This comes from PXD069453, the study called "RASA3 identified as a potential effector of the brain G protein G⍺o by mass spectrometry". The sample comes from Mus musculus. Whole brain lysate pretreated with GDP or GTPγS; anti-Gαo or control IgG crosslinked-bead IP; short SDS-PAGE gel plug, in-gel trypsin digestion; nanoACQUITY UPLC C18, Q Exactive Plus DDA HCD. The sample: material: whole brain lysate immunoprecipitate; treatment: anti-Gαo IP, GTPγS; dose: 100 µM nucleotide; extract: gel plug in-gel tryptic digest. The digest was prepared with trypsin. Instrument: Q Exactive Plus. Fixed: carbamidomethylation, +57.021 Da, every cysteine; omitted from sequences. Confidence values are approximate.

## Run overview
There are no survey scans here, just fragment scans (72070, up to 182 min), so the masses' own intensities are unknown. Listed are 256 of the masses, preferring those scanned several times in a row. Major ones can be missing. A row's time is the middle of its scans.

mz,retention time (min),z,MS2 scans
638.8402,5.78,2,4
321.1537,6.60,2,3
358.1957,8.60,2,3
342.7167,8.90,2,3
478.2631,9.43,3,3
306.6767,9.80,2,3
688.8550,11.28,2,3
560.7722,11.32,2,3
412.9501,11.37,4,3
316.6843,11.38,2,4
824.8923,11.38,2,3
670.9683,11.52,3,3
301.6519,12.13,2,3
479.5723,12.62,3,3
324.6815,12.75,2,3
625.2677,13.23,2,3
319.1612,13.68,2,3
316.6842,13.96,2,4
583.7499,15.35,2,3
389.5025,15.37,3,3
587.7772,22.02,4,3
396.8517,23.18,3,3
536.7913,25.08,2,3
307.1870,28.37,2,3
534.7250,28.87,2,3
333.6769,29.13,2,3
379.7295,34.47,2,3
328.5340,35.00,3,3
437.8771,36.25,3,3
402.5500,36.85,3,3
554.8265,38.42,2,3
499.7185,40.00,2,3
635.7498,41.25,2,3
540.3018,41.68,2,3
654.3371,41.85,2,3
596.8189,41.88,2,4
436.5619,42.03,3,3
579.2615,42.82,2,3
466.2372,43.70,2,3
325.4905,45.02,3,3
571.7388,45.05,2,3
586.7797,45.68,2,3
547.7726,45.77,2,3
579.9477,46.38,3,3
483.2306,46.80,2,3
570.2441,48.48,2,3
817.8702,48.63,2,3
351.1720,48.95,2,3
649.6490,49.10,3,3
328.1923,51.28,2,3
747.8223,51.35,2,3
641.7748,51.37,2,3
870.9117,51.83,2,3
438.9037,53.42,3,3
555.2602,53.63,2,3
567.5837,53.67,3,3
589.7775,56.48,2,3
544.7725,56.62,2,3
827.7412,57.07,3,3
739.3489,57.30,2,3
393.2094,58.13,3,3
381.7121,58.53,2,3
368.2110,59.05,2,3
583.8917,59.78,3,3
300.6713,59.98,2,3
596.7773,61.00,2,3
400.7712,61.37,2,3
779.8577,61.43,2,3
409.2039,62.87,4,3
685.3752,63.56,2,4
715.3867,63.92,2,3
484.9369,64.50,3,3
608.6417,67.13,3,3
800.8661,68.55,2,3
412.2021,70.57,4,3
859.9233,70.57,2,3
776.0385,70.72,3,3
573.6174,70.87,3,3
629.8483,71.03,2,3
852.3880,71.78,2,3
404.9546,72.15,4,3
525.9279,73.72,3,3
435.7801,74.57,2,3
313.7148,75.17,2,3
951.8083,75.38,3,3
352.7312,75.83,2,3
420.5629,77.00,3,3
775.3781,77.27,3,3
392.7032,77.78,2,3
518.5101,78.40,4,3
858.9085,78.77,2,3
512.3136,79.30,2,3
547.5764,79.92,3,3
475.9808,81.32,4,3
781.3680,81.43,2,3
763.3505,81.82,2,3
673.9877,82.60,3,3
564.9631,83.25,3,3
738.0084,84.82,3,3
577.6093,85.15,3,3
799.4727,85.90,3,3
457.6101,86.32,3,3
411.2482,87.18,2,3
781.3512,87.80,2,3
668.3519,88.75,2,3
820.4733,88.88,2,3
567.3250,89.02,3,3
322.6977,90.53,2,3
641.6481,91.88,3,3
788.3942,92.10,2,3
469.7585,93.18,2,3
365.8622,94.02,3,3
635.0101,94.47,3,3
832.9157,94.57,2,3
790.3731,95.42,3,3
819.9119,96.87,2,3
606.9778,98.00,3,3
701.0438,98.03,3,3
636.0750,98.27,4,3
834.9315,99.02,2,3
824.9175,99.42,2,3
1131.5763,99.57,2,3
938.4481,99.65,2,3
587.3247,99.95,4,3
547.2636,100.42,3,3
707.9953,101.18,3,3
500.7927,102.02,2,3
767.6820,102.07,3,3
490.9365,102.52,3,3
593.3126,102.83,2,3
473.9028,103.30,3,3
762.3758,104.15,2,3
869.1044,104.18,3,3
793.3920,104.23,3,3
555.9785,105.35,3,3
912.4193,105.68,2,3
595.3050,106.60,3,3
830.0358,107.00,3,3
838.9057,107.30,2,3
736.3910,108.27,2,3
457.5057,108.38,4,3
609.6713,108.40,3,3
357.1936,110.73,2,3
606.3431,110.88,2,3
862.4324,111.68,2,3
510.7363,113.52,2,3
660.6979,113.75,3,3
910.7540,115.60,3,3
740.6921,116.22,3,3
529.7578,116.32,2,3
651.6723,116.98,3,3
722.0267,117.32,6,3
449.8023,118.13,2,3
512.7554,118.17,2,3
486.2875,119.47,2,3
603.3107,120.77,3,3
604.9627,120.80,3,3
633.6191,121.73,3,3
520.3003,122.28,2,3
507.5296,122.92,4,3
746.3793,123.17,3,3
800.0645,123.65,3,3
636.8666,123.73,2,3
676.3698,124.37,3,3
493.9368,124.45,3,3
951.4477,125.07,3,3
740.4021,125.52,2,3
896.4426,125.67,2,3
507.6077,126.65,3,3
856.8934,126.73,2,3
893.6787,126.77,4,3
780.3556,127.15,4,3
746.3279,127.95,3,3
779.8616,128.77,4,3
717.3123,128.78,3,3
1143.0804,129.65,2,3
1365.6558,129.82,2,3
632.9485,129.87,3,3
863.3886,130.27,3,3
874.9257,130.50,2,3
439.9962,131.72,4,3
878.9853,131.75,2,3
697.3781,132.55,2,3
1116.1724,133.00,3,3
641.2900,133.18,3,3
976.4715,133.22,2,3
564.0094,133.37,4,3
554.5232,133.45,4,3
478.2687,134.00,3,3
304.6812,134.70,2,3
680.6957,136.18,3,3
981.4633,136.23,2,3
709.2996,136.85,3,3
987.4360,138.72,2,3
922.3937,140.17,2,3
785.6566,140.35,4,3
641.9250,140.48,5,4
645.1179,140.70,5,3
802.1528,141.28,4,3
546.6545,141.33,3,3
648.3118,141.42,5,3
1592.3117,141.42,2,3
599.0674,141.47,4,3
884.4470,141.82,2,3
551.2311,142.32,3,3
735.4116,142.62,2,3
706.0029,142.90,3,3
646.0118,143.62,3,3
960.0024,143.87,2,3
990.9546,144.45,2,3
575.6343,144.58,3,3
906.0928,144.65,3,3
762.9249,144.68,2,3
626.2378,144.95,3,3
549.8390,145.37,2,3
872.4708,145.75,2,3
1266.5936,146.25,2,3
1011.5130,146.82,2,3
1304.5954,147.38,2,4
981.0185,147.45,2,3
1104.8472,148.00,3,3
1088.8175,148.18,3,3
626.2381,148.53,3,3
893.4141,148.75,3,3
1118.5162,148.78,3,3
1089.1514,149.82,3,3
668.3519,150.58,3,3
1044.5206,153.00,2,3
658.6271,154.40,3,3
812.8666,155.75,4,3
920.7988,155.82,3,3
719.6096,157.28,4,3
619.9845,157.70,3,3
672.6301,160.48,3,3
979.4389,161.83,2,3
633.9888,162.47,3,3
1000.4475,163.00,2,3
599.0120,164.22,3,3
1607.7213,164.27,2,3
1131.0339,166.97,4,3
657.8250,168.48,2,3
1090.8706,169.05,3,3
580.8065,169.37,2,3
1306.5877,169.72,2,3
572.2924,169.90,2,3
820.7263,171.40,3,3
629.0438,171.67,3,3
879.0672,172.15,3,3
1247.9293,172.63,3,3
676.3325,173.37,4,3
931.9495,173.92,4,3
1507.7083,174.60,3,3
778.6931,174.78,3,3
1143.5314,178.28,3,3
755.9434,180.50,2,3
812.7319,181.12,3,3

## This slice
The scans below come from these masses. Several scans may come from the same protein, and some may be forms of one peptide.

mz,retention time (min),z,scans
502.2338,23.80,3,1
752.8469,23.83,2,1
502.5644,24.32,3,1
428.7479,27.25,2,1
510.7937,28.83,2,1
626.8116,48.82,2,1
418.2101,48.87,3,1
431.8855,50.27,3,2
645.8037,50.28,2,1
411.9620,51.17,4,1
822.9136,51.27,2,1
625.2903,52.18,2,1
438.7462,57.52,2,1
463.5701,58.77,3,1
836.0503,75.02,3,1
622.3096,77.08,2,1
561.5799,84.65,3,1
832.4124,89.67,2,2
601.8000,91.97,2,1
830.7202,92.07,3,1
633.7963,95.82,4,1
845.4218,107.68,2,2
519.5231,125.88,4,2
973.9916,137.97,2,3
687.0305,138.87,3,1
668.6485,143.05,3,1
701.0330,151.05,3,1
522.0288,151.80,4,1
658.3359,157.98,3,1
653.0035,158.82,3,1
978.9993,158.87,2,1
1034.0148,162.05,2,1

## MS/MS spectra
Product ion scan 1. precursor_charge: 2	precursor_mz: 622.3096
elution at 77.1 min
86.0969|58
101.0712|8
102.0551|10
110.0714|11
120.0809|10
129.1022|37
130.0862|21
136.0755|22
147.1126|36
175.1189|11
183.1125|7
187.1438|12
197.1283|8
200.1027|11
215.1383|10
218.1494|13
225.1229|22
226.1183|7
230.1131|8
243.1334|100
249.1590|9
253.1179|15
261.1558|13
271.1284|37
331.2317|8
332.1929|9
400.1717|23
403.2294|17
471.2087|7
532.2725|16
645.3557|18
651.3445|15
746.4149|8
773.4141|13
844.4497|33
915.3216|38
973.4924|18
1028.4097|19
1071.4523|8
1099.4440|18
Fragment assignments: y1 +K 147.1126, y2 +N 261.1558, y3 +A 332.1929, y4 +A 403.2294, y5 +E 532.2725, y6 +I 645.3557, y7 +Q 773.4141, y8 +A 844.4497, y9 +E 973.4924, b2 +(+42.01)-DL 271.1284, b3 +E 400.1717, b4 +A 471.2087, y1-H2O 129.1022, y1-NH3 130.0862, b2-H2O 253.1179, a2 243.1334, int(AQ) 200.1027, immonium L/I 86.0969, immonium Q 101.0712, immonium E 102.0551
Call: (+42.01)-DLEAQIEAANK
Reliability: 75%
Alternatives: another sequence or form (confidence 25%)
From: Myosin-10 (Myh10, Q61879), if the peptide is right

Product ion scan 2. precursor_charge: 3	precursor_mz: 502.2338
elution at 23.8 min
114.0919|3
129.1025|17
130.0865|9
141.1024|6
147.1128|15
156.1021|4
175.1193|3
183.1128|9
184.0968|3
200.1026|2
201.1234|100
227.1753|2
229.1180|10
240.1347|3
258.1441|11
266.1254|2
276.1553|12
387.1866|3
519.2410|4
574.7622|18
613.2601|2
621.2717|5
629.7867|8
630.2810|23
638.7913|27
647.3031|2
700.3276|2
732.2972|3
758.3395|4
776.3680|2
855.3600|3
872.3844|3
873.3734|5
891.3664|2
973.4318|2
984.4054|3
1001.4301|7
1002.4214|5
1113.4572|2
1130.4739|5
Fragment assignments: y1 +K 147.1128, y2 +E 276.1553, y4 +NE 519.2410, y5 +Q 647.3031, y7 +DE 891.3664, y9^2+ +TR 574.7622, y10^2+ +Q 638.7913, b2 +DL 229.1180, y1-H2O 129.1025, y1-NH3 130.0865, y2-H2O 258.1441, y3-H2O 387.1866, y10-H2O^2+ 629.7867, a2 201.1234
Call: DLQTRDEQNEEK
Reliability: 99%
From: Myosin-10 (Myh10, Q61879)

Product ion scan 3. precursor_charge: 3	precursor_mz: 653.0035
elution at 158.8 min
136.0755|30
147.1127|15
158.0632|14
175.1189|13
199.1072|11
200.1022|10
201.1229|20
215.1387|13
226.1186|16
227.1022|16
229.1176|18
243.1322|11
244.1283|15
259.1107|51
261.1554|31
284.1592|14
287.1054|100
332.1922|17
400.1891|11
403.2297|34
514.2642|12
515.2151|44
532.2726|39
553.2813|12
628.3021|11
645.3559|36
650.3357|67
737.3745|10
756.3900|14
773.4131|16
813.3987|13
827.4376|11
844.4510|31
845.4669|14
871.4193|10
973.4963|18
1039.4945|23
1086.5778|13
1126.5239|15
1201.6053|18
Fragment assignments: y1 +K 147.1127, y2 +N 261.1554, y3 +A 332.1922, y4 +A 403.2297, y5 +E 532.2726, y6 +I 645.3559, y7 +Q 773.4131, y8 +A 844.4510, y9 +E 973.4963, y10 +L 1086.5778, y11 +D 1201.6053, b1 +(+26.02)-M 158.0632, b2 +E 287.1054, b3 +I 400.1891, b4 +D 515.2151, b5 +L 628.3021, b6 +K 756.3900, b7 +D 871.4193, y2-NH3 244.1283, y5-H2O 514.2642, a2 259.1107, int(AQ) 200.1022, int(ID-CO) 201.1229, int(EI-CO) 215.1387, int(ID) 229.1176, int(EI) 243.1322
Call: (+26.02)-MEIDLKDLEAQIEAANK
Reliability: 90%
From: Myosin-10 (Myh10, Q61879)

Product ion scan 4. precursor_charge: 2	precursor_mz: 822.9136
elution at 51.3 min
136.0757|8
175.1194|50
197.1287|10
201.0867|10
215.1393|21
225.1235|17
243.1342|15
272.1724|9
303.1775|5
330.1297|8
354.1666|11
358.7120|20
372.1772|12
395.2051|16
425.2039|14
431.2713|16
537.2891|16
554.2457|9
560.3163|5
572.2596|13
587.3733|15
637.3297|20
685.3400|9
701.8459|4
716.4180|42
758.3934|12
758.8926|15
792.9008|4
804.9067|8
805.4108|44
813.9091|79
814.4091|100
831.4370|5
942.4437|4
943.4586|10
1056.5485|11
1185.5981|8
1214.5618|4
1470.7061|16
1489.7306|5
Fragment assignments: y1 +R 175.1194, y2 +Q 303.1775, y3 +K 431.2713, y4 +R 587.3733, y5 +E 716.4180, y6 +D 831.4370, y8^2+ +LE 537.2891, y10^2+ +AE 637.3297, y11^2+ +E 701.8459, y12^2+ +L 758.3934, b2 +EL 243.1342, b3 +E 372.1772, b5 +AE 572.2596, b6 +L 685.3400, b10 1214.5618, b12 +KQ 1470.7061, y7-NH3 943.4586, y8-NH3 1056.5485, y9-NH3 1185.5981, b2-H2O 225.1235, b3-H2O 354.1666, b4-H2O 425.2039, b5-H2O 554.2457, a2 215.1393, parent-H2O^2+ 813.9091, parent-NH3^2+ 814.4091, int(EA) 201.0867, int(EAE) 330.1297, y12^2+ M+1 758.8926
Call: ELEAELEDERKQR
Reliability: 99%
From: Myosin-10 (Myh10, Q61879)

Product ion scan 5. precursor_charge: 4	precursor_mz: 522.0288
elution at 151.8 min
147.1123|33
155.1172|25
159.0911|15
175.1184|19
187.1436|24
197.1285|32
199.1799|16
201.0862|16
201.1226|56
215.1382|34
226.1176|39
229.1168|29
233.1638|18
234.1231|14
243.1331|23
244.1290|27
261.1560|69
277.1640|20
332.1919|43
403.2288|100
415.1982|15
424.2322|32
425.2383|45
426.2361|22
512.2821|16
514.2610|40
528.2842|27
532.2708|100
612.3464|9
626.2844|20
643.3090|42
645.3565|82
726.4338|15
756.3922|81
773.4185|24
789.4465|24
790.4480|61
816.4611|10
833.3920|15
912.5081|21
Compared with scan 3, this peptide measures about 128.10 Da heavier. Shared peaks include scan 3's y1, y2, y3, y4, y5, y6 and y7. Shifted by that mass: scan 3's b2 to 415.1982 (b3 here), b3 to 528.2842 (b4 here), b4 to 643.3090 (b5 here), b5 to 756.3922 (b6 here).
Fragment assignments: y1 +K 147.1123, y2 +N 261.1560, y3 +A 332.1919, y4 +A 403.2288, y5 +E 532.2708, y6 +I 645.3565, y7 +Q 773.4185, b1 +(+26.02)-K 155.1172, b3 +ME 415.1982, b4 +I 528.2842, b5 +D 643.3090, b6 +L 756.3922, y2-NH3 244.1290, y5-H2O 514.2610, b5-NH3 626.2844, int(EA) 201.0862, int(ID-CO) 201.1226, int(EI-CO) 215.1382, int(ID) 229.1168, int(EI) 243.1331
Call: (+26.02)-KMEIDLKDLEAQIEAANK
Reliability: 90%
From: Myosin-10 (Myh10, Q61879)

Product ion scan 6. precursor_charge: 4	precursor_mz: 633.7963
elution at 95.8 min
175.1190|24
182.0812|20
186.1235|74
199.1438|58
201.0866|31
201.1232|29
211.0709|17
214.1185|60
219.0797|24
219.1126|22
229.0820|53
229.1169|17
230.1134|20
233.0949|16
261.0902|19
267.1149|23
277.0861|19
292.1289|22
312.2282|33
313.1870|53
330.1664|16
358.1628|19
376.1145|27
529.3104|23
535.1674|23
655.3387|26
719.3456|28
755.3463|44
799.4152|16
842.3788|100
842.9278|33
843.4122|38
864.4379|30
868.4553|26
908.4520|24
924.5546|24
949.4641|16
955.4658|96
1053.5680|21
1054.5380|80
Fragment assignments: none made
Call: not identified

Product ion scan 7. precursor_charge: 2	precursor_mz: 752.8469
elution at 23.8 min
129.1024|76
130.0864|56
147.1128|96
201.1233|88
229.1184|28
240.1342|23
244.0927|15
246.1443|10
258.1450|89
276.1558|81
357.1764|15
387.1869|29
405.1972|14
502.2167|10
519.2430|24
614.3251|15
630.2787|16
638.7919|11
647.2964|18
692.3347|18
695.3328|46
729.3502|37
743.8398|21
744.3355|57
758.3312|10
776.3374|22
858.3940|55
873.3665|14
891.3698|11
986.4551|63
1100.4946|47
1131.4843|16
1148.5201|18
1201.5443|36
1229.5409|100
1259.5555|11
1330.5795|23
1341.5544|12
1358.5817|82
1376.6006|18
The same neutral mass as scan 2, at another charge and at about the same time. Shared peaks include that scan's b2, y1, y2, y4, y5, y7 and y10^2+.
Fragment assignments: y1 +K 147.1128, y2 +E 276.1558, y3 +E 405.1972, y4 +N 519.2430, y5 +Q 647.2964, y6 +E 776.3374, y7 +D 891.3698, y9 +TR 1148.5201, y10^2+ +Q 638.7919, y11^2+ +L 695.3328, b2 +DL 229.1184, b3 +Q 357.1764, b5 +TR 614.3251, b6 +D 729.3502, b7 +E 858.3940, b8 +Q 986.4551, b9 +N 1100.4946, b10 +E 1229.5409, b11 +E 1358.5817, y1-H2O 129.1024, y1-NH3 130.0864, y2-H2O 258.1450, y3-H2O 387.1869, y4-NH3 502.2167, y5-NH3 630.2787, y6-H2O 758.3312, y7-H2O 873.3665, y9-NH3 1131.4843, y10-NH3 1259.5555, b11-NH3 1341.5544, a2 201.1233, a10 1201.5443, a11 1330.5795, parent-H2O^2+ 743.8398, parent-NH3^2+ 744.3355, int(NE) 244.0927
Call: DLQTRDEQNEEK
Reliability: 99%
From: Myosin-10 (Myh10, Q61879)

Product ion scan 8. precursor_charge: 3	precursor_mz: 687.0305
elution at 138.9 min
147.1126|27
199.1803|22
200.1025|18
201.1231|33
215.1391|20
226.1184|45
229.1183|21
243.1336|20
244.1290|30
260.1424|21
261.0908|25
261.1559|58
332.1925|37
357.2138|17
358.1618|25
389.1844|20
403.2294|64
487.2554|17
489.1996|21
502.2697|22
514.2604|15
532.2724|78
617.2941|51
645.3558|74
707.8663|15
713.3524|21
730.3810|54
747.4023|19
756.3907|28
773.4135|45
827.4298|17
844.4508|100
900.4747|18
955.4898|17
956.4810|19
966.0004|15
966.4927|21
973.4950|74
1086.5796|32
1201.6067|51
Against scan 5, this peptide measures about 26.02 Da lighter. Shared peaks include scan 5's y1, y2, y3, y4, y5, y6 and y7. Shifted by that mass: that scan's b3 to 389.1844, b4 to 502.2697, b5 to 617.2941, b6 to 730.3810.
Fragment assignments: y1 +K 147.1126, y2 +N 261.1559, y3 +A 332.1925, y4 +A 403.2294, y5 +E 532.2724, y6 +I 645.3558, y7 +Q 773.4135, y8 +A 844.4508, y11 +DLE 1201.6067, y16^2+ 900.4747, y17^2+ +M 966.0004, b2 +KM 260.1424, b3 +E 389.1844, b4 +I 502.2697, b5 +D 617.2941, b6 +L 730.3810, b8 +KD 973.4950, b8^2+ 487.2554, b9 +L 1086.5796, b12^2+ +EAQ 707.8663, y2-NH3 244.1290, y5-H2O 514.2604, y7-NH3 756.3907, y8-NH3 827.4298, b6-NH3 713.3524, b8-H2O 955.4898, b8-NH3 956.4810, int(AQ) 200.1025, int(ID-CO) 201.1231, int(EI-CO) 215.1391, int(ID) 229.1183, int(EI) 243.1336, int(ME) 261.0908, int(DLK) 357.2138, int(EID) 358.1618, int(MEID) 489.1996
Call: KMEIDLKDLEAQIEAANK
Reliability: 99%
From: Myosin-10 (Myh10, Q61879)

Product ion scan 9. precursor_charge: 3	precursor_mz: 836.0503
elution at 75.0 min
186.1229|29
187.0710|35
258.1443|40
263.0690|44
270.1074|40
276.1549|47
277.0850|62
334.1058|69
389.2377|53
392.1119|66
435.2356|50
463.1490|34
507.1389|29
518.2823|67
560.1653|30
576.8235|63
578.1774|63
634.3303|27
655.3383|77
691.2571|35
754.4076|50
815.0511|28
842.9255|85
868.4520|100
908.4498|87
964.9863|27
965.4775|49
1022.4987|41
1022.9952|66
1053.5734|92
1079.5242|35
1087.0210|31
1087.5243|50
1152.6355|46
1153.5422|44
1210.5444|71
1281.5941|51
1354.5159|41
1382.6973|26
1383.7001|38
Fragment assignments: y2 +EK 276.1549, y3 +L 389.2377, y4 +E 518.2823, y5 +H 655.3383, y6 +V 754.4076, y7 +N 868.4520, y9 +GK 1053.5734, y10 +V 1152.6355, y10^2+ 576.8235, y11^2+ +D 634.3303, y12 +D 1382.6973, y15^2+ +SSK 842.9255, y16^2+ +M 908.4498, y17^2+ +L 964.9863, y18^2+ +D 1022.4987, y19^2+ +E 1087.0210, b2 +AD 187.0710, b3 +M(+15.99) 334.1058, b4 +E 463.1490, b5 +D 578.1774, b6 +L 691.2571, b12 1354.5159, y2-H2O 258.1443, b3-CH4SO 270.1074, b5-H2O 560.1653, int(GK) 186.1229, int(DM(+15.99)) 263.0690, int(M(+15.99)E) 277.0850, int(DM(+15.99)E) 392.1119, int(DM(+15.99)ED) 507.1389, y18^2+ M+1 1022.9952, y19^2+ M+1 1087.5243, y12 M+1 1383.7001
Call: ADM(+15.99)EDLMSSKDDVGKNVHELEK
Reliability: 99%
From: Myosin-10 (Myh10, Q61879)

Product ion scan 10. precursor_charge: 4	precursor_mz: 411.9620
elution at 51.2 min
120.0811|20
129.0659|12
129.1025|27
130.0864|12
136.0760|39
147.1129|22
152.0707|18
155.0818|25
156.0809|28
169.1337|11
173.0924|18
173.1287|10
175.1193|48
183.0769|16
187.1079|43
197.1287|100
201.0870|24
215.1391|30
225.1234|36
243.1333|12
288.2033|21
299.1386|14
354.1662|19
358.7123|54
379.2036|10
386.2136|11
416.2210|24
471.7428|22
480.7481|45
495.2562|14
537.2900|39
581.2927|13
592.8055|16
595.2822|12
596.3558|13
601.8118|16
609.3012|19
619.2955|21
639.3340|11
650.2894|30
Same neutral mass as scan 4, at another charge and at about the same time. Shared peaks include scan 4's b2, y1 and y8^2+.
Fragment assignments: y1 +R 175.1193, y5^2+ 358.7123, y7^2+ +ED 480.7481, y8^2+ +L 537.2900, y9^2+ +E 601.8118, b2 +EL 243.1333, y7-H2O^2+ 471.7428, y9-H2O^2+ 592.8055, b2-H2O 225.1234, b3-H2O 354.1662, a2 215.1391
Call: ELEAELEDERKQR
Reliability: 99%
From: Myosin-10 (Myh10, Q61879)

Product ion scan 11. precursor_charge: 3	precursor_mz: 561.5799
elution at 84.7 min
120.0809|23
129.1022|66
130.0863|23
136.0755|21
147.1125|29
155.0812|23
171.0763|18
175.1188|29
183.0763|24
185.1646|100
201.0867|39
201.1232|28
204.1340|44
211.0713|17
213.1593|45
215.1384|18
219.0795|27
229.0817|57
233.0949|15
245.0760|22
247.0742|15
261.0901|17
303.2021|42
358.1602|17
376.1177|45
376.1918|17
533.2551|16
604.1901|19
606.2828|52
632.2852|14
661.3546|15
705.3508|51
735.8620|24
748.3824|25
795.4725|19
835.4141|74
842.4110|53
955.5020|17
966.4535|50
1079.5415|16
Fragment assignments: y1 +K 147.1125, y2 +G 204.1340, y3 +V 303.2021, y5 +DD 533.2551, y6 +K 661.3546, y7 +S 748.3824, y8 +S 835.4141, y9 +M 966.4535, y10 +L 1079.5415, b2 +(+42.01)-AD 229.0817, b5 +MED 604.1901, y1-H2O 129.1022, y1-NH3 130.0863, b2-H2O 211.0713, a2 201.0867, int(EDL) 358.1602, int(DME) 376.1177
Call: (+42.01)-ADMEDLMSSKDDVGK
Reliability: 85%
Alternatives: another sequence or form (confidence 15%)
From: Myosin-10 (Myh10, Q61879)

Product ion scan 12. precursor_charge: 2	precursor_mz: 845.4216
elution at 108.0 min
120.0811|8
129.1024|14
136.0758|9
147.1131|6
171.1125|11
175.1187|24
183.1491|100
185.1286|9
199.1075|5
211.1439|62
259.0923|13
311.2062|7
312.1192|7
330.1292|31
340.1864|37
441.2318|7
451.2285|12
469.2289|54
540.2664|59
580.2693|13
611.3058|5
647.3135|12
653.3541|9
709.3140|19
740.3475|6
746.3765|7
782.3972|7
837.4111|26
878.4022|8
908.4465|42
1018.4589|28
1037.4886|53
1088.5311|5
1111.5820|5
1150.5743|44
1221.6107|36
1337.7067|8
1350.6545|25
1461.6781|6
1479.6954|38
Fragment assignments: y1 +R 175.1187, y3 +FE 451.2285, y4 +E 580.2693, y5 +E 709.3140, y6 +K 837.4111, y7 +A 908.4465, y8 +E 1037.4886, y9 +L 1150.5743, y10 +A 1221.6107, y10^2+ 611.3058, y11 +E 1350.6545, y12 +E 1479.6954, y12^2+ 740.3475, b2 +(+26.02)-AL 211.1439, b3 +E 340.1864, b4 +E 469.2289, b5 +A 540.2664, b6 +L 653.3541, b7 +E 782.3972, y12-H2O 1461.6781, a2 183.1491, a4 441.2318, int(AL) 185.1286, int(EE) 259.0923, int(EEA-H2O) 312.1192, int(EEA) 330.1292, immonium F 120.0811
Call: (+26.02)-ALEEALEAKEEFER
Reliability: 85%
Alternatives: another sequence or form (confidence 15%)
From: Myosin-10 (Myh10, Q61879)

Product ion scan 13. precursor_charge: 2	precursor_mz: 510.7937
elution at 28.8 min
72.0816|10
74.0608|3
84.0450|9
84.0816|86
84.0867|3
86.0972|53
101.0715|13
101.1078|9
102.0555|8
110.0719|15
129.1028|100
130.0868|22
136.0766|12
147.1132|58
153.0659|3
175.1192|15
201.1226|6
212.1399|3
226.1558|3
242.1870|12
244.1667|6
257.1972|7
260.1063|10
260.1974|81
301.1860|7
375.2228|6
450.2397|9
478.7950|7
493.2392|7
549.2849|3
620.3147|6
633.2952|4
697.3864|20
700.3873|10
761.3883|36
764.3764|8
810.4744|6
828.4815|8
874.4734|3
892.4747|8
Fragment assignments: y1 +K 147.1132, y2 +L 260.1974, y3 +D 375.2228, y6 +LEM(+15.99) 764.3764, y7 +K 892.4747, b2 +KK 257.1972, b6 761.3883, b7 +L 874.4734, y1-H2O 129.1028, y1-NH3 130.0868, y2-H2O 242.1870, y5-H2O 633.2952, y6-CH4SO 700.3873, y7-CH4SO 828.4815, b6-CH4SO 697.3864, b7-CH4SO 810.4744, a1 101.1078, parent-CH4SO^2+ 478.7950, immonium E-H2O 84.0450, immonium K-NH3 84.0816, immonium L/I 86.0972, immonium E 102.0555
Call: KKLEM(+15.99)DLK
Reliability: 40%
Alternatives: KKM(+15.99)EIDLK (confidence 35%); another sequence or form (confidence 25%)
Different peptides fit this precursor.
From: Myosin-9 (Myh9, Q8VDD5), if the peptide is right

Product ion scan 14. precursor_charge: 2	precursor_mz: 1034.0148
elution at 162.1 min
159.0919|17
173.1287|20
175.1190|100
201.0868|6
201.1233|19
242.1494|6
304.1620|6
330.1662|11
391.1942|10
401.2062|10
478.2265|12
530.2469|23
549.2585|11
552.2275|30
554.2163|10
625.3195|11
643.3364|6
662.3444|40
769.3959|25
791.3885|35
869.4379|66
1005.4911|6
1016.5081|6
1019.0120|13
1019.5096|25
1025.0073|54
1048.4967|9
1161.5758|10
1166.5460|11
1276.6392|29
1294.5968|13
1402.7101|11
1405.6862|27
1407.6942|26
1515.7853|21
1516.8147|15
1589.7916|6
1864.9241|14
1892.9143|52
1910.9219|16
Fragment assignments: y1 +R 175.1190, y2 +E 304.1620, y3 +S 391.1942, y4 +S 478.2265, y5 +A 549.2585, y6 +L 662.3444, y7 +E 791.3885, y9 +QE 1048.4967, y10 +L 1161.5758, y12 +LQ 1402.7101, y15^2+ +AE(+21.98)I 869.4379, b2 +SL 201.1233, b3 +E 330.1662, b4 +A 401.2062, b5 +E(+21.98) 552.2275, b11 1276.6392, b12 +E 1405.6862, b14 +LA 1589.7916, b17 +SSE 1892.9143, a2 173.1287, a17 1864.9241, parent-H2O^2+ 1025.0073, int(EA) 201.0868, int(LQ) 242.1494
Call: SLEAEILQLQEELASSER, carrying a sodium ion in place of a proton (+21.982 Da) at an undetermined site
Reliability: 90%
From: Myosin-10 (Myh10, Q61879)

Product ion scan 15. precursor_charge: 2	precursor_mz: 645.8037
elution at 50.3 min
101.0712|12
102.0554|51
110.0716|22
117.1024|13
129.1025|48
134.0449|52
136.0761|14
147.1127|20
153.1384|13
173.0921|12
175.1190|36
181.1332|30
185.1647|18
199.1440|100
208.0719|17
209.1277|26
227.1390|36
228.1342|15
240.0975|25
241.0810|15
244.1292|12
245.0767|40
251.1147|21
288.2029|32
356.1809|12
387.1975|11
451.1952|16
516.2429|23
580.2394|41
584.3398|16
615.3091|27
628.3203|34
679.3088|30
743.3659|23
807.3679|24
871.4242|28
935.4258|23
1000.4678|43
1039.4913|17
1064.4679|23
Fragment assignments: y1 +R 175.1190, y3 +EM(+15.99) 451.1952, y4 +E 580.2394, y5 +V 679.3088, y6 +Q 807.3679, y7 +Q 935.4258, y8 +E 1064.4679, b2 +(+42.01)-AL 227.1390, b3 +E 356.1809, y3-CH4SO 387.1975, y4-CH4SO 516.2429, y5-CH4SO 615.3091, y6-CH4SO 743.3659, y7-CH4SO 871.4242, y8-CH4SO 1000.4678, b2-H2O 209.1277, a2 199.1440, immonium Q 101.0712, immonium E 102.0554
Call: (+42.01)-ALEQQVEEM(+15.99)R
Reliability: 80%
Alternatives: another sequence or form (confidence 20%)
From: Myosin-10 (Myh10, Q61879), if the peptide is right

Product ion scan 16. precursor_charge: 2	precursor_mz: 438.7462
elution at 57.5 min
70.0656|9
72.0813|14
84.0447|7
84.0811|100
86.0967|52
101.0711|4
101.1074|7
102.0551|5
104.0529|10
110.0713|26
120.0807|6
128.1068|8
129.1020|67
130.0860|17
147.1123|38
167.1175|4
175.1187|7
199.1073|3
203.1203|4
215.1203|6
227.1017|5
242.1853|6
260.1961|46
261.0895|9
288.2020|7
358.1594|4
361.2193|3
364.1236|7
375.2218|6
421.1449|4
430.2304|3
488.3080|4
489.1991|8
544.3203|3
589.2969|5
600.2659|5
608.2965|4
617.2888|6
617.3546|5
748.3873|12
Fragment assignments: y1 +K 147.1123, y2 +L 260.1961, y3 +D 375.2218, y4 +I 488.3080, y5 +E 617.3546, y6 +M 748.3873, b5 617.2888, y1-H2O 129.1020, y1-NH3 130.0860, y2-H2O 242.1853, b5-NH3 600.2659, a1 101.1074, a5 589.2969, parent-NH3^2+ 430.2304, int(EID) 358.1594, int(MEID) 489.1991, immonium E-H2O 84.0447, immonium K-NH3 84.0811, immonium L/I 86.0967, immonium E 102.0551, immonium M 104.0529
Call: KMEIDLK
Reliability: 99%
From: Myosin-10 (Myh10, Q61879)

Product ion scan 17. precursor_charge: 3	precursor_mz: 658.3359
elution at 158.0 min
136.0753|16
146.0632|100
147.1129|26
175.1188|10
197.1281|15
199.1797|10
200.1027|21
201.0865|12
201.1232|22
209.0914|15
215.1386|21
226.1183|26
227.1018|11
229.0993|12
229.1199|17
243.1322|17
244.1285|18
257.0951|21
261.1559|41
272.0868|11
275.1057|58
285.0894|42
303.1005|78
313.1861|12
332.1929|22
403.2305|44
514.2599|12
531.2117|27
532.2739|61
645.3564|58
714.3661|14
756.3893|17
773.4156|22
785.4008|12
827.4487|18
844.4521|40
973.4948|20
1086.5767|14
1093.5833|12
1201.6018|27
Compared with scan 3, this peptide measures about 16.00 Da heavier. The peaks in common include scan 3's y4, y5, y6, y7, y8, y9, y10 and y11. Moved by the same mass: scan 3's b2 to 303.1005, b4 to 531.2117.
Fragment assignments: y1 +K 147.1129, y2 +N 261.1559, y3 +A 332.1929, y4 +A 403.2305, y5 +E 532.2739, y6 +I 645.3564, y7 +Q 773.4156, y8 +A 844.4521, y9 +E 973.4948, y10 +L 1086.5767, y11 +D 1201.6018, b2 +(+26.02)-M(+15.99)E 303.1005, b4 +ID 531.2117, y2-NH3 244.1285, y5-H2O 514.2599, y7-NH3 756.3893, b2-H2O 285.0894, a1 146.0632, a2 275.1057, int(AQ) 200.1027, int(EA) 201.0865, int(ID-CO) 201.1232, int(EI-CO) 215.1386, int(ID) 229.1199, int(EI) 243.1322, int(AQI) 313.1861
Call: (+26.02)-M(+15.99)EIDLKDLEAQIEAANK
Reliability: 90%
From: Myosin-10 (Myh10, Q61879)

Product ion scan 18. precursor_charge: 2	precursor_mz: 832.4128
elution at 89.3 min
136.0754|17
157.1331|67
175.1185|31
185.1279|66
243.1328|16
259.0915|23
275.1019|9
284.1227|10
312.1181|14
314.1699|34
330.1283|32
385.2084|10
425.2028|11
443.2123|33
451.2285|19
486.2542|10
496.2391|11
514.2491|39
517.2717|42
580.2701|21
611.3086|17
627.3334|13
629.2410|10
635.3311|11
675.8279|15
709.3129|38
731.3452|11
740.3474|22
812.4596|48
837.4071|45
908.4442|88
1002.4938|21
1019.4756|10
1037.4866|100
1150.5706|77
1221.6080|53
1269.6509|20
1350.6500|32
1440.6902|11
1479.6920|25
Compared with scan 12, the neutral mass is about 26.02 Da lighter. Recurring here: that scan's y7, y8, y9, y10, y10^2+, y11, y12 and y12^2+. Shifted by that mass: that scan's b2 to 185.1279, b3 to 314.1699, b4 to 443.2123, b5 to 514.2491, b6 to 627.3334.
Fragment assignments: y1 +R 175.1185, y3 +FE 451.2285, y4 +E 580.2701, y5 +E 709.3129, y6 +K 837.4071, y7 +A 908.4442, y8 +E 1037.4866, y9 +L 1150.5706, y10 +A 1221.6080, y10^2+ 611.3086, y11 +E 1350.6500, y11^2+ 675.8279, y12 +E 1479.6920, y12^2+ 740.3474, b2 +AL 185.1279, b3 +E 314.1699, b4 +E 443.2123, b5 +A 514.2491, b6 +L 627.3334, y8-H2O 1019.4756, y12-H2O^2+ 731.3452, b4-H2O 425.2028, b5-H2O 496.2391, a2 157.1331, a5 486.2542, int(LE) 243.1328, int(EE) 259.0915, int(EEA-H2O) 312.1181, int(EEA) 330.1283, int(ALEA) 385.2084
Call: ALEEALEAKEEFER
Reliability: 99%
From: Myosin-10 (Myh10, Q61879)

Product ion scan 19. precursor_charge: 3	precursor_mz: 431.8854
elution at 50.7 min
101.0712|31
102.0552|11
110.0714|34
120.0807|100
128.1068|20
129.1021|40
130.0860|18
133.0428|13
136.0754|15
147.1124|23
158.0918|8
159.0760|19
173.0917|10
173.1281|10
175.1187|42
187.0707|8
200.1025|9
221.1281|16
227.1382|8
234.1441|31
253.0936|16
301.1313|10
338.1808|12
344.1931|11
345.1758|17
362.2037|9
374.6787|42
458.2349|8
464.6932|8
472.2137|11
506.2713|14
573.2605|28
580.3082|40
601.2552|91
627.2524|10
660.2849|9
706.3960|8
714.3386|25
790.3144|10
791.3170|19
Fragment assignments: none made
Call: no reliable match

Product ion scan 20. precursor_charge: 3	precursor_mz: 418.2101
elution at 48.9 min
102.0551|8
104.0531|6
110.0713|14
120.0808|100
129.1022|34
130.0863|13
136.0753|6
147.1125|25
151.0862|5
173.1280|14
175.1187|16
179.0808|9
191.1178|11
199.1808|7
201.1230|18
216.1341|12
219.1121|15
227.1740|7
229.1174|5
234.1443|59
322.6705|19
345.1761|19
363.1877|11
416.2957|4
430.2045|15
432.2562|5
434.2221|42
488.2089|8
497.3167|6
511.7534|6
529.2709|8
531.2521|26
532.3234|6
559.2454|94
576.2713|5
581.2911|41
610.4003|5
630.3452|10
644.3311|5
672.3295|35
Fragment assignments: y1 +K 147.1125, y2 +S 234.1443, y3 +Q(+0.98) 363.1877, y4 +A 434.2221, y5 +F 581.2911, b4 430.2045, b5 +E 559.2454, b6 +I 672.3295, y1-H2O 129.1022, y1-NH3 130.0863, y2-H2O 216.1341, y3-H2O 345.1761, a5 531.2521, a6 644.3311, int(FA-CO) 191.1178, int(FA) 219.1121, int(SRDE) 488.2089, immonium E 102.0551, immonium F 120.0808
Call: ASRDEIFAQ(+0.98)SK
Reliability: 99%
From: Myosin-10 (Myh10, Q61879)

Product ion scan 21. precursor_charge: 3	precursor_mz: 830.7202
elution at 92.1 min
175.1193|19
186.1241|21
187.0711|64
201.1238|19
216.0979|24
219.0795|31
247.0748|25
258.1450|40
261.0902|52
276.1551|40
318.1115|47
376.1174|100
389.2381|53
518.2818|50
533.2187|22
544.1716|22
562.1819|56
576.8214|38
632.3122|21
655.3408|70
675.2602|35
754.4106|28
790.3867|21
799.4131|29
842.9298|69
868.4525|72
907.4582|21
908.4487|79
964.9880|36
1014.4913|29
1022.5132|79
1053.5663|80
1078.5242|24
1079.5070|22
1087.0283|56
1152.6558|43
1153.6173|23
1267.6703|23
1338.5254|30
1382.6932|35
Relative to scan 9, this peptide measures about 15.99 Da lighter. The peaks in common include that scan's y9, y10^2+, y12, y15^2+, y16^2+, y17^2+, y18^2+ and y19^2+. Shifted by that mass: scan 9's b3 to 318.1115, b5 to 562.1819, b6 to 675.2602, b12 to 1338.5254.
Fragment assignments: y2 +EK 276.1551, y3 +L 389.2381, y4 +E 518.2818, y5 +H 655.3408, y6 +V 754.4106, y7 +N 868.4525, y9 +GK 1053.5663, y10^2+ +V 576.8214, y11 +D 1267.6703, y12 +D 1382.6932, y14^2+ +SK 799.4131, y15^2+ +S 842.9298, y16^2+ +M 908.4487, y17^2+ +L 964.9880, y18^2+ +D 1022.5132, y19^2+ +E 1087.0283, b2 +AD 187.0711, b3 +M 318.1115, b5 +ED 562.1819, b6 +L 675.2602, b12 1338.5254, y2-H2O 258.1450, b5-H2O 544.1716, int(GK) 186.1241, int(MS) 219.0795, int(DM) 247.0748, int(ME) 261.0902, int(DME) 376.1174
Call: ADMEDLMSSKDDVGKNVHELEK
Reliability: 99%
From: Myosin-10 (Myh10, Q61879)

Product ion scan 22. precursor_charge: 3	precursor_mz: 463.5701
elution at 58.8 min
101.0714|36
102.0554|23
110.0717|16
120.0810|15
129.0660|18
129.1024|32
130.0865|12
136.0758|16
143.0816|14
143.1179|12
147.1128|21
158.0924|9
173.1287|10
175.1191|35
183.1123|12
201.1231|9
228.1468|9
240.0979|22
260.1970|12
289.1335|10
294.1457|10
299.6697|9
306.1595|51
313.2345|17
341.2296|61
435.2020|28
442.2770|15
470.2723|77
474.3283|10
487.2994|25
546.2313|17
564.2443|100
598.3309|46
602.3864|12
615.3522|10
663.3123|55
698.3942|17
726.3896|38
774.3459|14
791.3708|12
Fragment assignments: y1 +R 175.1191, y2 +M 306.1595, y3 +E 435.2020, y4 +E 564.2443, y5 +V 663.3123, y6 +Q 791.3708, b2 +RA 228.1468, b3 +L 341.2296, b4 +E 470.2723, b5 +Q 598.3309, b5^2+ 299.6697, b6 +Q 726.3896, y1-NH3 158.0924, y2-NH3 289.1335, y4-H2O 546.2313, y6-NH3 774.3459, a3 313.2345, a4 442.2770, a6 698.3942, immonium Q 101.0714, immonium E 102.0554
Call: RALEQQVEEMR
Reliability: 99%
From: Myosin-10 (Myh10, Q61879)

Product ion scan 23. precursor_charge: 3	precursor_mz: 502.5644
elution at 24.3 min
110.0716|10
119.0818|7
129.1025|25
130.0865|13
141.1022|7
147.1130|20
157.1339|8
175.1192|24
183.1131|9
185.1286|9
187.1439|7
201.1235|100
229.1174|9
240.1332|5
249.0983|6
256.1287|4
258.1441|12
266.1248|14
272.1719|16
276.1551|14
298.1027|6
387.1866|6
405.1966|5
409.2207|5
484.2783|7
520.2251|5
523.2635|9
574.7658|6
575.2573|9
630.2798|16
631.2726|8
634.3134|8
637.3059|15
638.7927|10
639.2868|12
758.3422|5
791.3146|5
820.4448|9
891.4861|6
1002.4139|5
Compared with scan 2, this peptide measures about 0.99 Da heavier. Recurring here: scan 2's b2, y1 and y2. Shifted by that mass, divided by the ion's charge: scan 2's y4 to 520.2251, y9^2+ to 575.2573, y10^2+ to 639.2868.
Fragment assignments: y1 +K 147.1130, y2 +E 276.1551, y3 +E 405.1966, y4 +N(+0.98) 520.2251, y9^2+ 575.2573, y10^2+ +Q 639.2868, b2 +DL 229.1174, y1-H2O 129.1025, y1-NH3 130.0865, y2-H2O 258.1441, y3-H2O 387.1866, y5-H2O 630.2798, a2 201.1235
Call: DLQTRDEQN(+0.98)EEK
Reliability: 85%
Alternatives: DLQTRDEQNEEK isolated at M+1 (confidence 5%)
A deamidated peptide is hard to tell from a heavier isotope of the unmodified one.
From: Myosin-10 (Myh10, Q61879)

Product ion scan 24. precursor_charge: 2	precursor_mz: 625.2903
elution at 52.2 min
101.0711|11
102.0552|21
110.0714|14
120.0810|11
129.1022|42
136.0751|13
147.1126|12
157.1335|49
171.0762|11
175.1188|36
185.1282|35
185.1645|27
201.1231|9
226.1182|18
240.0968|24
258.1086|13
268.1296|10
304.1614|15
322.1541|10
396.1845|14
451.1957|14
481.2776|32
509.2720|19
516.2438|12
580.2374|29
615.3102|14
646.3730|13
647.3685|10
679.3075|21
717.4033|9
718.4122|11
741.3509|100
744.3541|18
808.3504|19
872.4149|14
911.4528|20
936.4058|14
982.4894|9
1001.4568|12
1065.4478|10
Fragment assignments: y1 +R 175.1188, y2 +M(+15.99) 322.1541, y3 +E 451.1957, y4 +E 580.2374, y5 +V 679.3075, y6 +Q(+0.98) 808.3504, y7 +Q 936.4058, y8 +E 1065.4478, b2 +AL 185.1282, y4-CH4SO 516.2438, y5-CH4SO 615.3102, y6-CH4SO 744.3541, y7-CH4SO 872.4149, y8-CH4SO 1001.4568, a2 157.1335, immonium Q 101.0711, immonium E 102.0552
Call: ALEQQ(+0.98)VEEM(+15.99)R
Reliability: 98%
From: Myosin-10 (Myh10, Q61879)

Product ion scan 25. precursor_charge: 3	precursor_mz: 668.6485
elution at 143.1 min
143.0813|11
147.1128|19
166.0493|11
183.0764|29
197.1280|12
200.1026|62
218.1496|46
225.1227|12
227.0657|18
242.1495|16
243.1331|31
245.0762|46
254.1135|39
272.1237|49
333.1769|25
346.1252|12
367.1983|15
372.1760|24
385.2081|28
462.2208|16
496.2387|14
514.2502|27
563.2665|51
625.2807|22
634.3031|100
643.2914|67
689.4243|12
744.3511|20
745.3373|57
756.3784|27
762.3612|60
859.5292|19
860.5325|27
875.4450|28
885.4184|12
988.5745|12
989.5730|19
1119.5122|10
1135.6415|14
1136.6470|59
Fragment assignments: y1 +K 147.1128, y2 +A 218.1496, y3 +D 333.1769, y4 +E 462.2208, y5 +T 563.2665, y6 +A 634.3031, y7 +Q 762.3612, y8 +L 875.4450, y10 +DE 1119.5122, b2 +(+42.01)-TQ 272.1237, b3 +L 385.2081, b4 +E 514.2502, b5 +E 643.2914, b6 +L 756.3784, b7 +E 885.4184, y7-H2O 744.3511, y7-NH3 745.3373, b2-H2O 254.1135, b3-H2O 367.1983, b4-H2O 496.2387, b5-H2O 625.2807, int(QA) 200.1026, int(LE-H2O) 225.1227, int(ED-H2O) 227.0657, int(QL) 242.1495, int(LE) 243.1331, int(ED) 245.0762, int(TED) 346.1252, int(LEE) 372.1760
Call: (+42.01)-TQLEELEDELQATEDAK
Reliability: 90%
From: Myosin-10 (Myh10, Q61879) (or a close relative)

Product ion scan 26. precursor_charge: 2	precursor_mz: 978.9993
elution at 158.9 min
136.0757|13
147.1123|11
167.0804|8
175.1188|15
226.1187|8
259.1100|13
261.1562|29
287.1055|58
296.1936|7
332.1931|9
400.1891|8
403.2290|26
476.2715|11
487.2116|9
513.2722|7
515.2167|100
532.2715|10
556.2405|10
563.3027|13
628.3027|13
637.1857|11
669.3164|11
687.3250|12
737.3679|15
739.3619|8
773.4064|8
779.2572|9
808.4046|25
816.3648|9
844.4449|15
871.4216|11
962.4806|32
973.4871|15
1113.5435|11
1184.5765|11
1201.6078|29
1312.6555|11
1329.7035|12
Same neutral mass as scan 3, at another charge and at about the same time. Recurring here: scan 3's y2, y3, y4, y5, y7, y8, y9 and y11.
Fragment assignments: y1 +K 147.1123, y2 +N 261.1562, y3 +A 332.1931, y4 +A 403.2290, y5 +E 532.2715, y7 +QI 773.4064, y8 +A 844.4449, y9 +E 973.4871, y11 +DL 1201.6078, y12 +K 1329.7035, b2 +(+26.02)-ME 287.1055, b3 +I 400.1891, b4 +D 515.2167, b5 +L 628.3027, b7 +KD 871.4216, b9 +LE 1113.5435, b10 +A 1184.5765, b11 +Q 1312.6555, b6-NH3 739.3619, a2 259.1100
Call: (+26.02)-MEIDLKDLEAQIEAANK
Reliability: 90%
From: Myosin-10 (Myh10, Q61879)

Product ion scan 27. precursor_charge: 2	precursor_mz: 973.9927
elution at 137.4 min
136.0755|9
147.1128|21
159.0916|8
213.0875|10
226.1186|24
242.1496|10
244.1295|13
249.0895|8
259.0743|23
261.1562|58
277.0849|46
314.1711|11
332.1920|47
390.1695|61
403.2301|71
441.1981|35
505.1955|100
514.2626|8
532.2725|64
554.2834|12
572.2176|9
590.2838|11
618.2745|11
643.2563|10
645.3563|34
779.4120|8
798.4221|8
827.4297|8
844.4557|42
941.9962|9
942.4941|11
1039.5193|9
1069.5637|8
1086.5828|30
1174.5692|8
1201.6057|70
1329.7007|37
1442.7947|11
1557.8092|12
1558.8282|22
Relative to scan 17, the neutral mass is about 26.02 Da lighter. The peaks in common include scan 17's y2, y3, y4, y5, y6, y8, y10 and y11. Shifted by that mass: that scan's b2 to 277.0849, b4 to 505.1955.
Fragment assignments: y1 +K 147.1128, y2 +N 261.1562, y3 +A 332.1920, y4 +A 403.2301, y5 +E 532.2725, y6 +I 645.3563, y8 +AQ 844.4557, y10 +LE 1086.5828, y11 +D 1201.6057, y12 +K 1329.7007, y13 +L 1442.7947, y14 +D 1557.8092, y14^2+ 779.4120, b2 +M(+15.99)E 277.0849, b3 +I 390.1695, b4 +D 505.1955, b5 +L 618.2745, b10 1174.5692, y2-NH3 244.1295, y5-H2O 514.2626, y8-NH3 827.4297, y10-NH3 1069.5637, b2-CH4SO 213.0875, b2-H2O 259.0743, b4-CH4SO 441.1981, b5-CH4SO 554.2834, a2 249.0895, a5 590.2838, parent-CH4SO^2+ 941.9962, int(QI) 242.1496, int(LEA) 314.1711, parent-CH4SO^2+ M+1 942.4941
Call: M(+15.99)EIDLKDLEAQIEAANK
Reliability: 99%
From: Myosin-10 (Myh10, Q61879)

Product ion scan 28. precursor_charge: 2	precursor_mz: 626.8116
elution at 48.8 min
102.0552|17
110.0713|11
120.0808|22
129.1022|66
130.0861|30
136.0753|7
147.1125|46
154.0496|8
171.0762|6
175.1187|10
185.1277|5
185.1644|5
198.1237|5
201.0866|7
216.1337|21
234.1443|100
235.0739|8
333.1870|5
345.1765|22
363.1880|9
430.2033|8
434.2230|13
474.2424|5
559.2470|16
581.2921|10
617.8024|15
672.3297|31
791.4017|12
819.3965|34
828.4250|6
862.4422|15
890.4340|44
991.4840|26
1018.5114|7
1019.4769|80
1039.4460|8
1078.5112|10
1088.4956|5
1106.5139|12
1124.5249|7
Same neutral mass as scan 20, at another charge and at about the same time. The peaks in common include that scan's b4, b5, b6, y1, y2, y3, y4 and y5.
Fragment assignments: y1 +K 147.1125, y2 +S 234.1443, y3 +Q(+0.98) 363.1880, y4 +A 434.2230, y5 +F 581.2921, b4 430.2033, b5 +E 559.2470, b6 +I 672.3297, b7 +F 819.3965, b8 +A 890.4340, b9 +Q(+0.98) 1019.4769, b10 +S 1106.5139, y1-H2O 129.1022, y1-NH3 130.0861, y2-H2O 216.1337, y3-H2O 345.1765, b10-H2O 1088.4956, a7 791.4017, a8 862.4422, a9 991.4840, a10 1078.5112, parent-H2O^2+ 617.8024, int(AQ(+0.98)) 201.0866, immonium E 102.0552, immonium F 120.0808
Call: ASRDEIFAQ(+0.98)SK
Reliability: 99%
From: Myosin-10 (Myh10, Q61879)

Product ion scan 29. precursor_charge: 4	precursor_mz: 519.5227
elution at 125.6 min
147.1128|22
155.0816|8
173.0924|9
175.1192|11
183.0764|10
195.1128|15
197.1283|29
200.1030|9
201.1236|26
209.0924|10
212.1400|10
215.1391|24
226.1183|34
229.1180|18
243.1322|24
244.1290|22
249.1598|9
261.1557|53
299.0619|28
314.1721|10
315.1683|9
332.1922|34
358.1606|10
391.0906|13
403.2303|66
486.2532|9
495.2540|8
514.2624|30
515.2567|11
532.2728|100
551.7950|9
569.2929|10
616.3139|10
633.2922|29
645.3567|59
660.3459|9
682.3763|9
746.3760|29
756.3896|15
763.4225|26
Relative to scan 8, this peptide measures about 15.99 Da heavier. Shared peaks include that scan's y1, y2, y3, y4, y5 and y6. Shifted by that mass, divided by the ion's charge: that scan's b5 to 633.2922, b6 to 746.3760, b8^2+ to 495.2540.
Fragment assignments: y1 +K 147.1128, y2 +N 261.1557, y3 +A 332.1922, y4 +A 403.2303, y5 +E 532.2728, y6 +I 645.3567, b5 633.2922, b6 +L 746.3760, b8^2+ +KD 495.2540, b9^2+ +L 551.7950, b10^2+ +E 616.3139, y2-NH3 244.1290, y3-NH3 315.1683, y5-H2O 514.2624, y7-NH3 756.3896, b2-CH4SO 212.1400, b5-CH4SO 569.2929, b6-CH4SO 682.3763, int(AQ) 200.1030, int(ID-CO) 201.1236, int(EI-CO) 215.1391, int(ID) 229.1180, int(EI) 243.1322, int(LEA) 314.1721, int(EID) 358.1606, int(KDLE) 486.2532
Call: KM(+15.99)EIDLKDLEAQIEAANK
Reliability: 99%
From: Myosin-10 (Myh10, Q61879)

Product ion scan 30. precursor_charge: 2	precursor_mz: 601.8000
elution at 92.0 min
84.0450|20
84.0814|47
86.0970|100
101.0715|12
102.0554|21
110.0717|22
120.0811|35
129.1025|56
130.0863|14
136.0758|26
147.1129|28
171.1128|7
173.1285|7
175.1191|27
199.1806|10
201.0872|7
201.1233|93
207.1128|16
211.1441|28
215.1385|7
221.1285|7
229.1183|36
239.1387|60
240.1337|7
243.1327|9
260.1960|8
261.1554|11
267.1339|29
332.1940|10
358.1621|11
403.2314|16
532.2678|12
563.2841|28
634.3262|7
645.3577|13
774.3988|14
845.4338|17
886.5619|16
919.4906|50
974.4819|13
Compared with scan 8, this peptide measures about 856.48 Da lighter. Shared peaks include that scan's y1, y2, y3, y4, y5 and y6.
Fragment assignments: y1 +K 147.1129, y2 +N 261.1554, y3 +A 332.1940, y4 +A 403.2314, y5 +E 532.2678, y6 +I 645.3577, y7 +Q(+0.98) 774.3988, y8 +A 845.4338, y9 +E 974.4819, b2 +DL 229.1183, b3 +E 358.1621, y1-H2O 129.1025, y1-NH3 130.0863, a2 201.1233, int(EA) 201.0872, int(LE-CO) 215.1385, int(LE) 243.1327, immonium E-H2O 84.0450, immonium K-NH3 84.0814, immonium L/I 86.0970, immonium E 102.0554
Call: DLEAQ(+0.98)IEAANK
Reliability: 99%
From: Myosin-10 (Myh10, Q61879)

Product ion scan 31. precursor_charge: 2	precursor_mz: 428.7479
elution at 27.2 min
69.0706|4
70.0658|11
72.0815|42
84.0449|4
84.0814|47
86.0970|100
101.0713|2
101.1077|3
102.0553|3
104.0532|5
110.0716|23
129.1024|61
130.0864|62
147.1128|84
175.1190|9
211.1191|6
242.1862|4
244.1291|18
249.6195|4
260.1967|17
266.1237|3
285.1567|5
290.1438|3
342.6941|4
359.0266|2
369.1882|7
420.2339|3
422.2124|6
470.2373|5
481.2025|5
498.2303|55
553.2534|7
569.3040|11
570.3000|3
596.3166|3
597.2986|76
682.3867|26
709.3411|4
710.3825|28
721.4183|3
Fragment assignments: y1 +K 147.1128, y2 +I 260.1967, b3 +(+26.02)-ARD 369.1882, b4 +E 498.2303, b4^2+ 249.6195, b5 +V 597.2986, b6 +I 710.3825, y1-H2O 129.1024, y1-NH3 130.0864, y2-H2O 242.1862, b4-NH3 481.2025, a1 70.0658, a4 470.2373, a5 569.3040, a6 682.3867, parent-NH3^2+ 420.2339, immonium V 72.0815, immonium E-H2O 84.0449, immonium K-NH3 84.0814, immonium L/I 86.0970, immonium K 101.1077, immonium E 102.0553
Call: (+26.02)-ARDEVIK
Reliability: 50%
Alternatives: another sequence or form (confidence 50%)
From: Myosin-10 (Myh10, Q61879), if the peptide is right

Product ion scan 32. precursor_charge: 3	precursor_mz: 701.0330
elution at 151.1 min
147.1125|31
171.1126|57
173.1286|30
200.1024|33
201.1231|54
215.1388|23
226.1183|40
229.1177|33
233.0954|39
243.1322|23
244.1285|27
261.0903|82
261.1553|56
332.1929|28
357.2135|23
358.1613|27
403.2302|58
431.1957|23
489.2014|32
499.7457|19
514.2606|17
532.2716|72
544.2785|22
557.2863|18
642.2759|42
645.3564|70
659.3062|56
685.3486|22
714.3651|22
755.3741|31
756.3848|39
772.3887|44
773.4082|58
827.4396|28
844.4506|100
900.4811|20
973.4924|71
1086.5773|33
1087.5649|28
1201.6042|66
Compared with scan 8, this peptide measures about 42.01 Da heavier. The peaks in common include scan 8's y2, y3, y4, y5, y6, y7, y8 and y11. Shifted by that mass: that scan's b3 to 431.1957, b4 to 544.2785, b5 to 659.3062, b6 to 772.3887.
Fragment assignments: y1 +K 147.1125, y2 +N 261.1553, y3 +A 332.1929, y4 +A 403.2302, y5 +E 532.2716, y6 +I 645.3564, y7 +Q 773.4082, y8 +A 844.4506, y9 +E 973.4924, y10 +L 1086.5773, y11 +D 1201.6042, b1 +(+42.01)-K 171.1126, b3 +ME 431.1957, b4 +I 544.2785, b5 +D 659.3062, b6 +L 772.3887, b7 +K 900.4811, y2-NH3 244.1285, y5-H2O 514.2606, y7-NH3 756.3848, b5-NH3 642.2759, b8-NH3^2+ 499.7457, int(AQ) 200.1024, int(ID-CO) 201.1231, int(EI-CO) 215.1388, int(ID) 229.1177, int(ME-CO) 233.0954, int(EI) 243.1322, int(ME) 261.0903, int(DLK) 357.2135, int(EID) 358.1613, int(MEID) 489.2014
Call: (+42.01)-KMEIDLKDLEAQIEAANK
Reliability: 90%
From: Myosin-10 (Myh10, Q61879)

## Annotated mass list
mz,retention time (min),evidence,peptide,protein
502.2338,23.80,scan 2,DLQTRDEQNEEK,Myh10
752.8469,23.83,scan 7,DLQTRDEQNEEK,Myh10
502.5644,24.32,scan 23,DLQTRDEQN(+0.98)EEK,Myh10
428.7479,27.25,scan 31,(+26.02)-ARDEVIK (uncertain),"Myh10, if the peptide is right"
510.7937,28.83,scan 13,KKLEM(+15.99)DLK (only a guess),"Myh9, if the peptide is right"
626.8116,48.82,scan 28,ASRDEIFAQ(+0.98)SK,Myh10
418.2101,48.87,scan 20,ASRDEIFAQ(+0.98)SK,Myh10
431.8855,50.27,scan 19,unknown,-
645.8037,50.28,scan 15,(+42.01)-ALEQQVEEM(+15.99)R (uncertain),"Myh10, if the peptide is right"
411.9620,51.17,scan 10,ELEAELEDERKQR,Myh10
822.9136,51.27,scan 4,ELEAELEDERKQR,Myh10
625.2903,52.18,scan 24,ALEQQ(+0.98)VEEM(+15.99)R,Myh10
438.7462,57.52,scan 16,KMEIDLK,Myh10
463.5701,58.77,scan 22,RALEQQVEEMR,Myh10
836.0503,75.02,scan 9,ADM(+15.99)EDLMSSKDDVGKNVHELEK,Myh10
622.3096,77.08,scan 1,(+42.01)-DLEAQIEAANK (uncertain),"Myh10, if the peptide is right"
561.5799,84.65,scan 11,(+42.01)-ADMEDLMSSKDDVGK,Myh10
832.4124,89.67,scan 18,ALEEALEAKEEFER,Myh10
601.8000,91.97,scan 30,DLEAQ(+0.98)IEAANK,Myh10
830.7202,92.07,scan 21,ADMEDLMSSKDDVGKNVHELEK,Myh10
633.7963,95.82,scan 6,unknown,-
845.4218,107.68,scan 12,(+26.02)-ALEEALEAKEEFER,Myh10
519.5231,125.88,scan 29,KM(+15.99)EIDLKDLEAQIEAANK,Myh10
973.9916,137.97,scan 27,M(+15.99)EIDLKDLEAQIEAANK,Myh10
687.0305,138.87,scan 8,KMEIDLKDLEAQIEAANK,Myh10
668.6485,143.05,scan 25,(+42.01)-TQLEELEDELQATEDAK,Myh10 (or a close relative)
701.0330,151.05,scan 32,(+42.01)-KMEIDLKDLEAQIEAANK,Myh10
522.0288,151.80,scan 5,(+26.02)-KMEIDLKDLEAQIEAANK,Myh10
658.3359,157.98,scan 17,(+26.02)-M(+15.99)EIDLKDLEAQIEAANK,Myh10
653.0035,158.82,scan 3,(+26.02)-MEIDLKDLEAQIEAANK,Myh10
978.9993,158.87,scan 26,(+26.02)-MEIDLKDLEAQIEAANK,Myh10
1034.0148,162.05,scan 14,SLEAEILQLQEELASSER with a sodium ion in place of a proton (+21.982 Da) (unlocalised),Myh10

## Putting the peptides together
- Scans 2, 3, 4, 5, 7, 8, 9, 10, 11, 12, 14, 16, 17, 18, 20, 21, 22, 23, 24, 25, 26, 27, 28, 29, 30 and 32: 14 peptides of Myosin-10 (Myh10, Q61879). These scans cover residues 1491-1504, 1511-1532, 1535-1562, 1579-1590, 1600-1612, 1621-1638, 1666-1676 and 1684-1701 of its 1976 residues. 1 of the peptides could also come from a close relative. Scans 1, 15 and 31 may belong here too.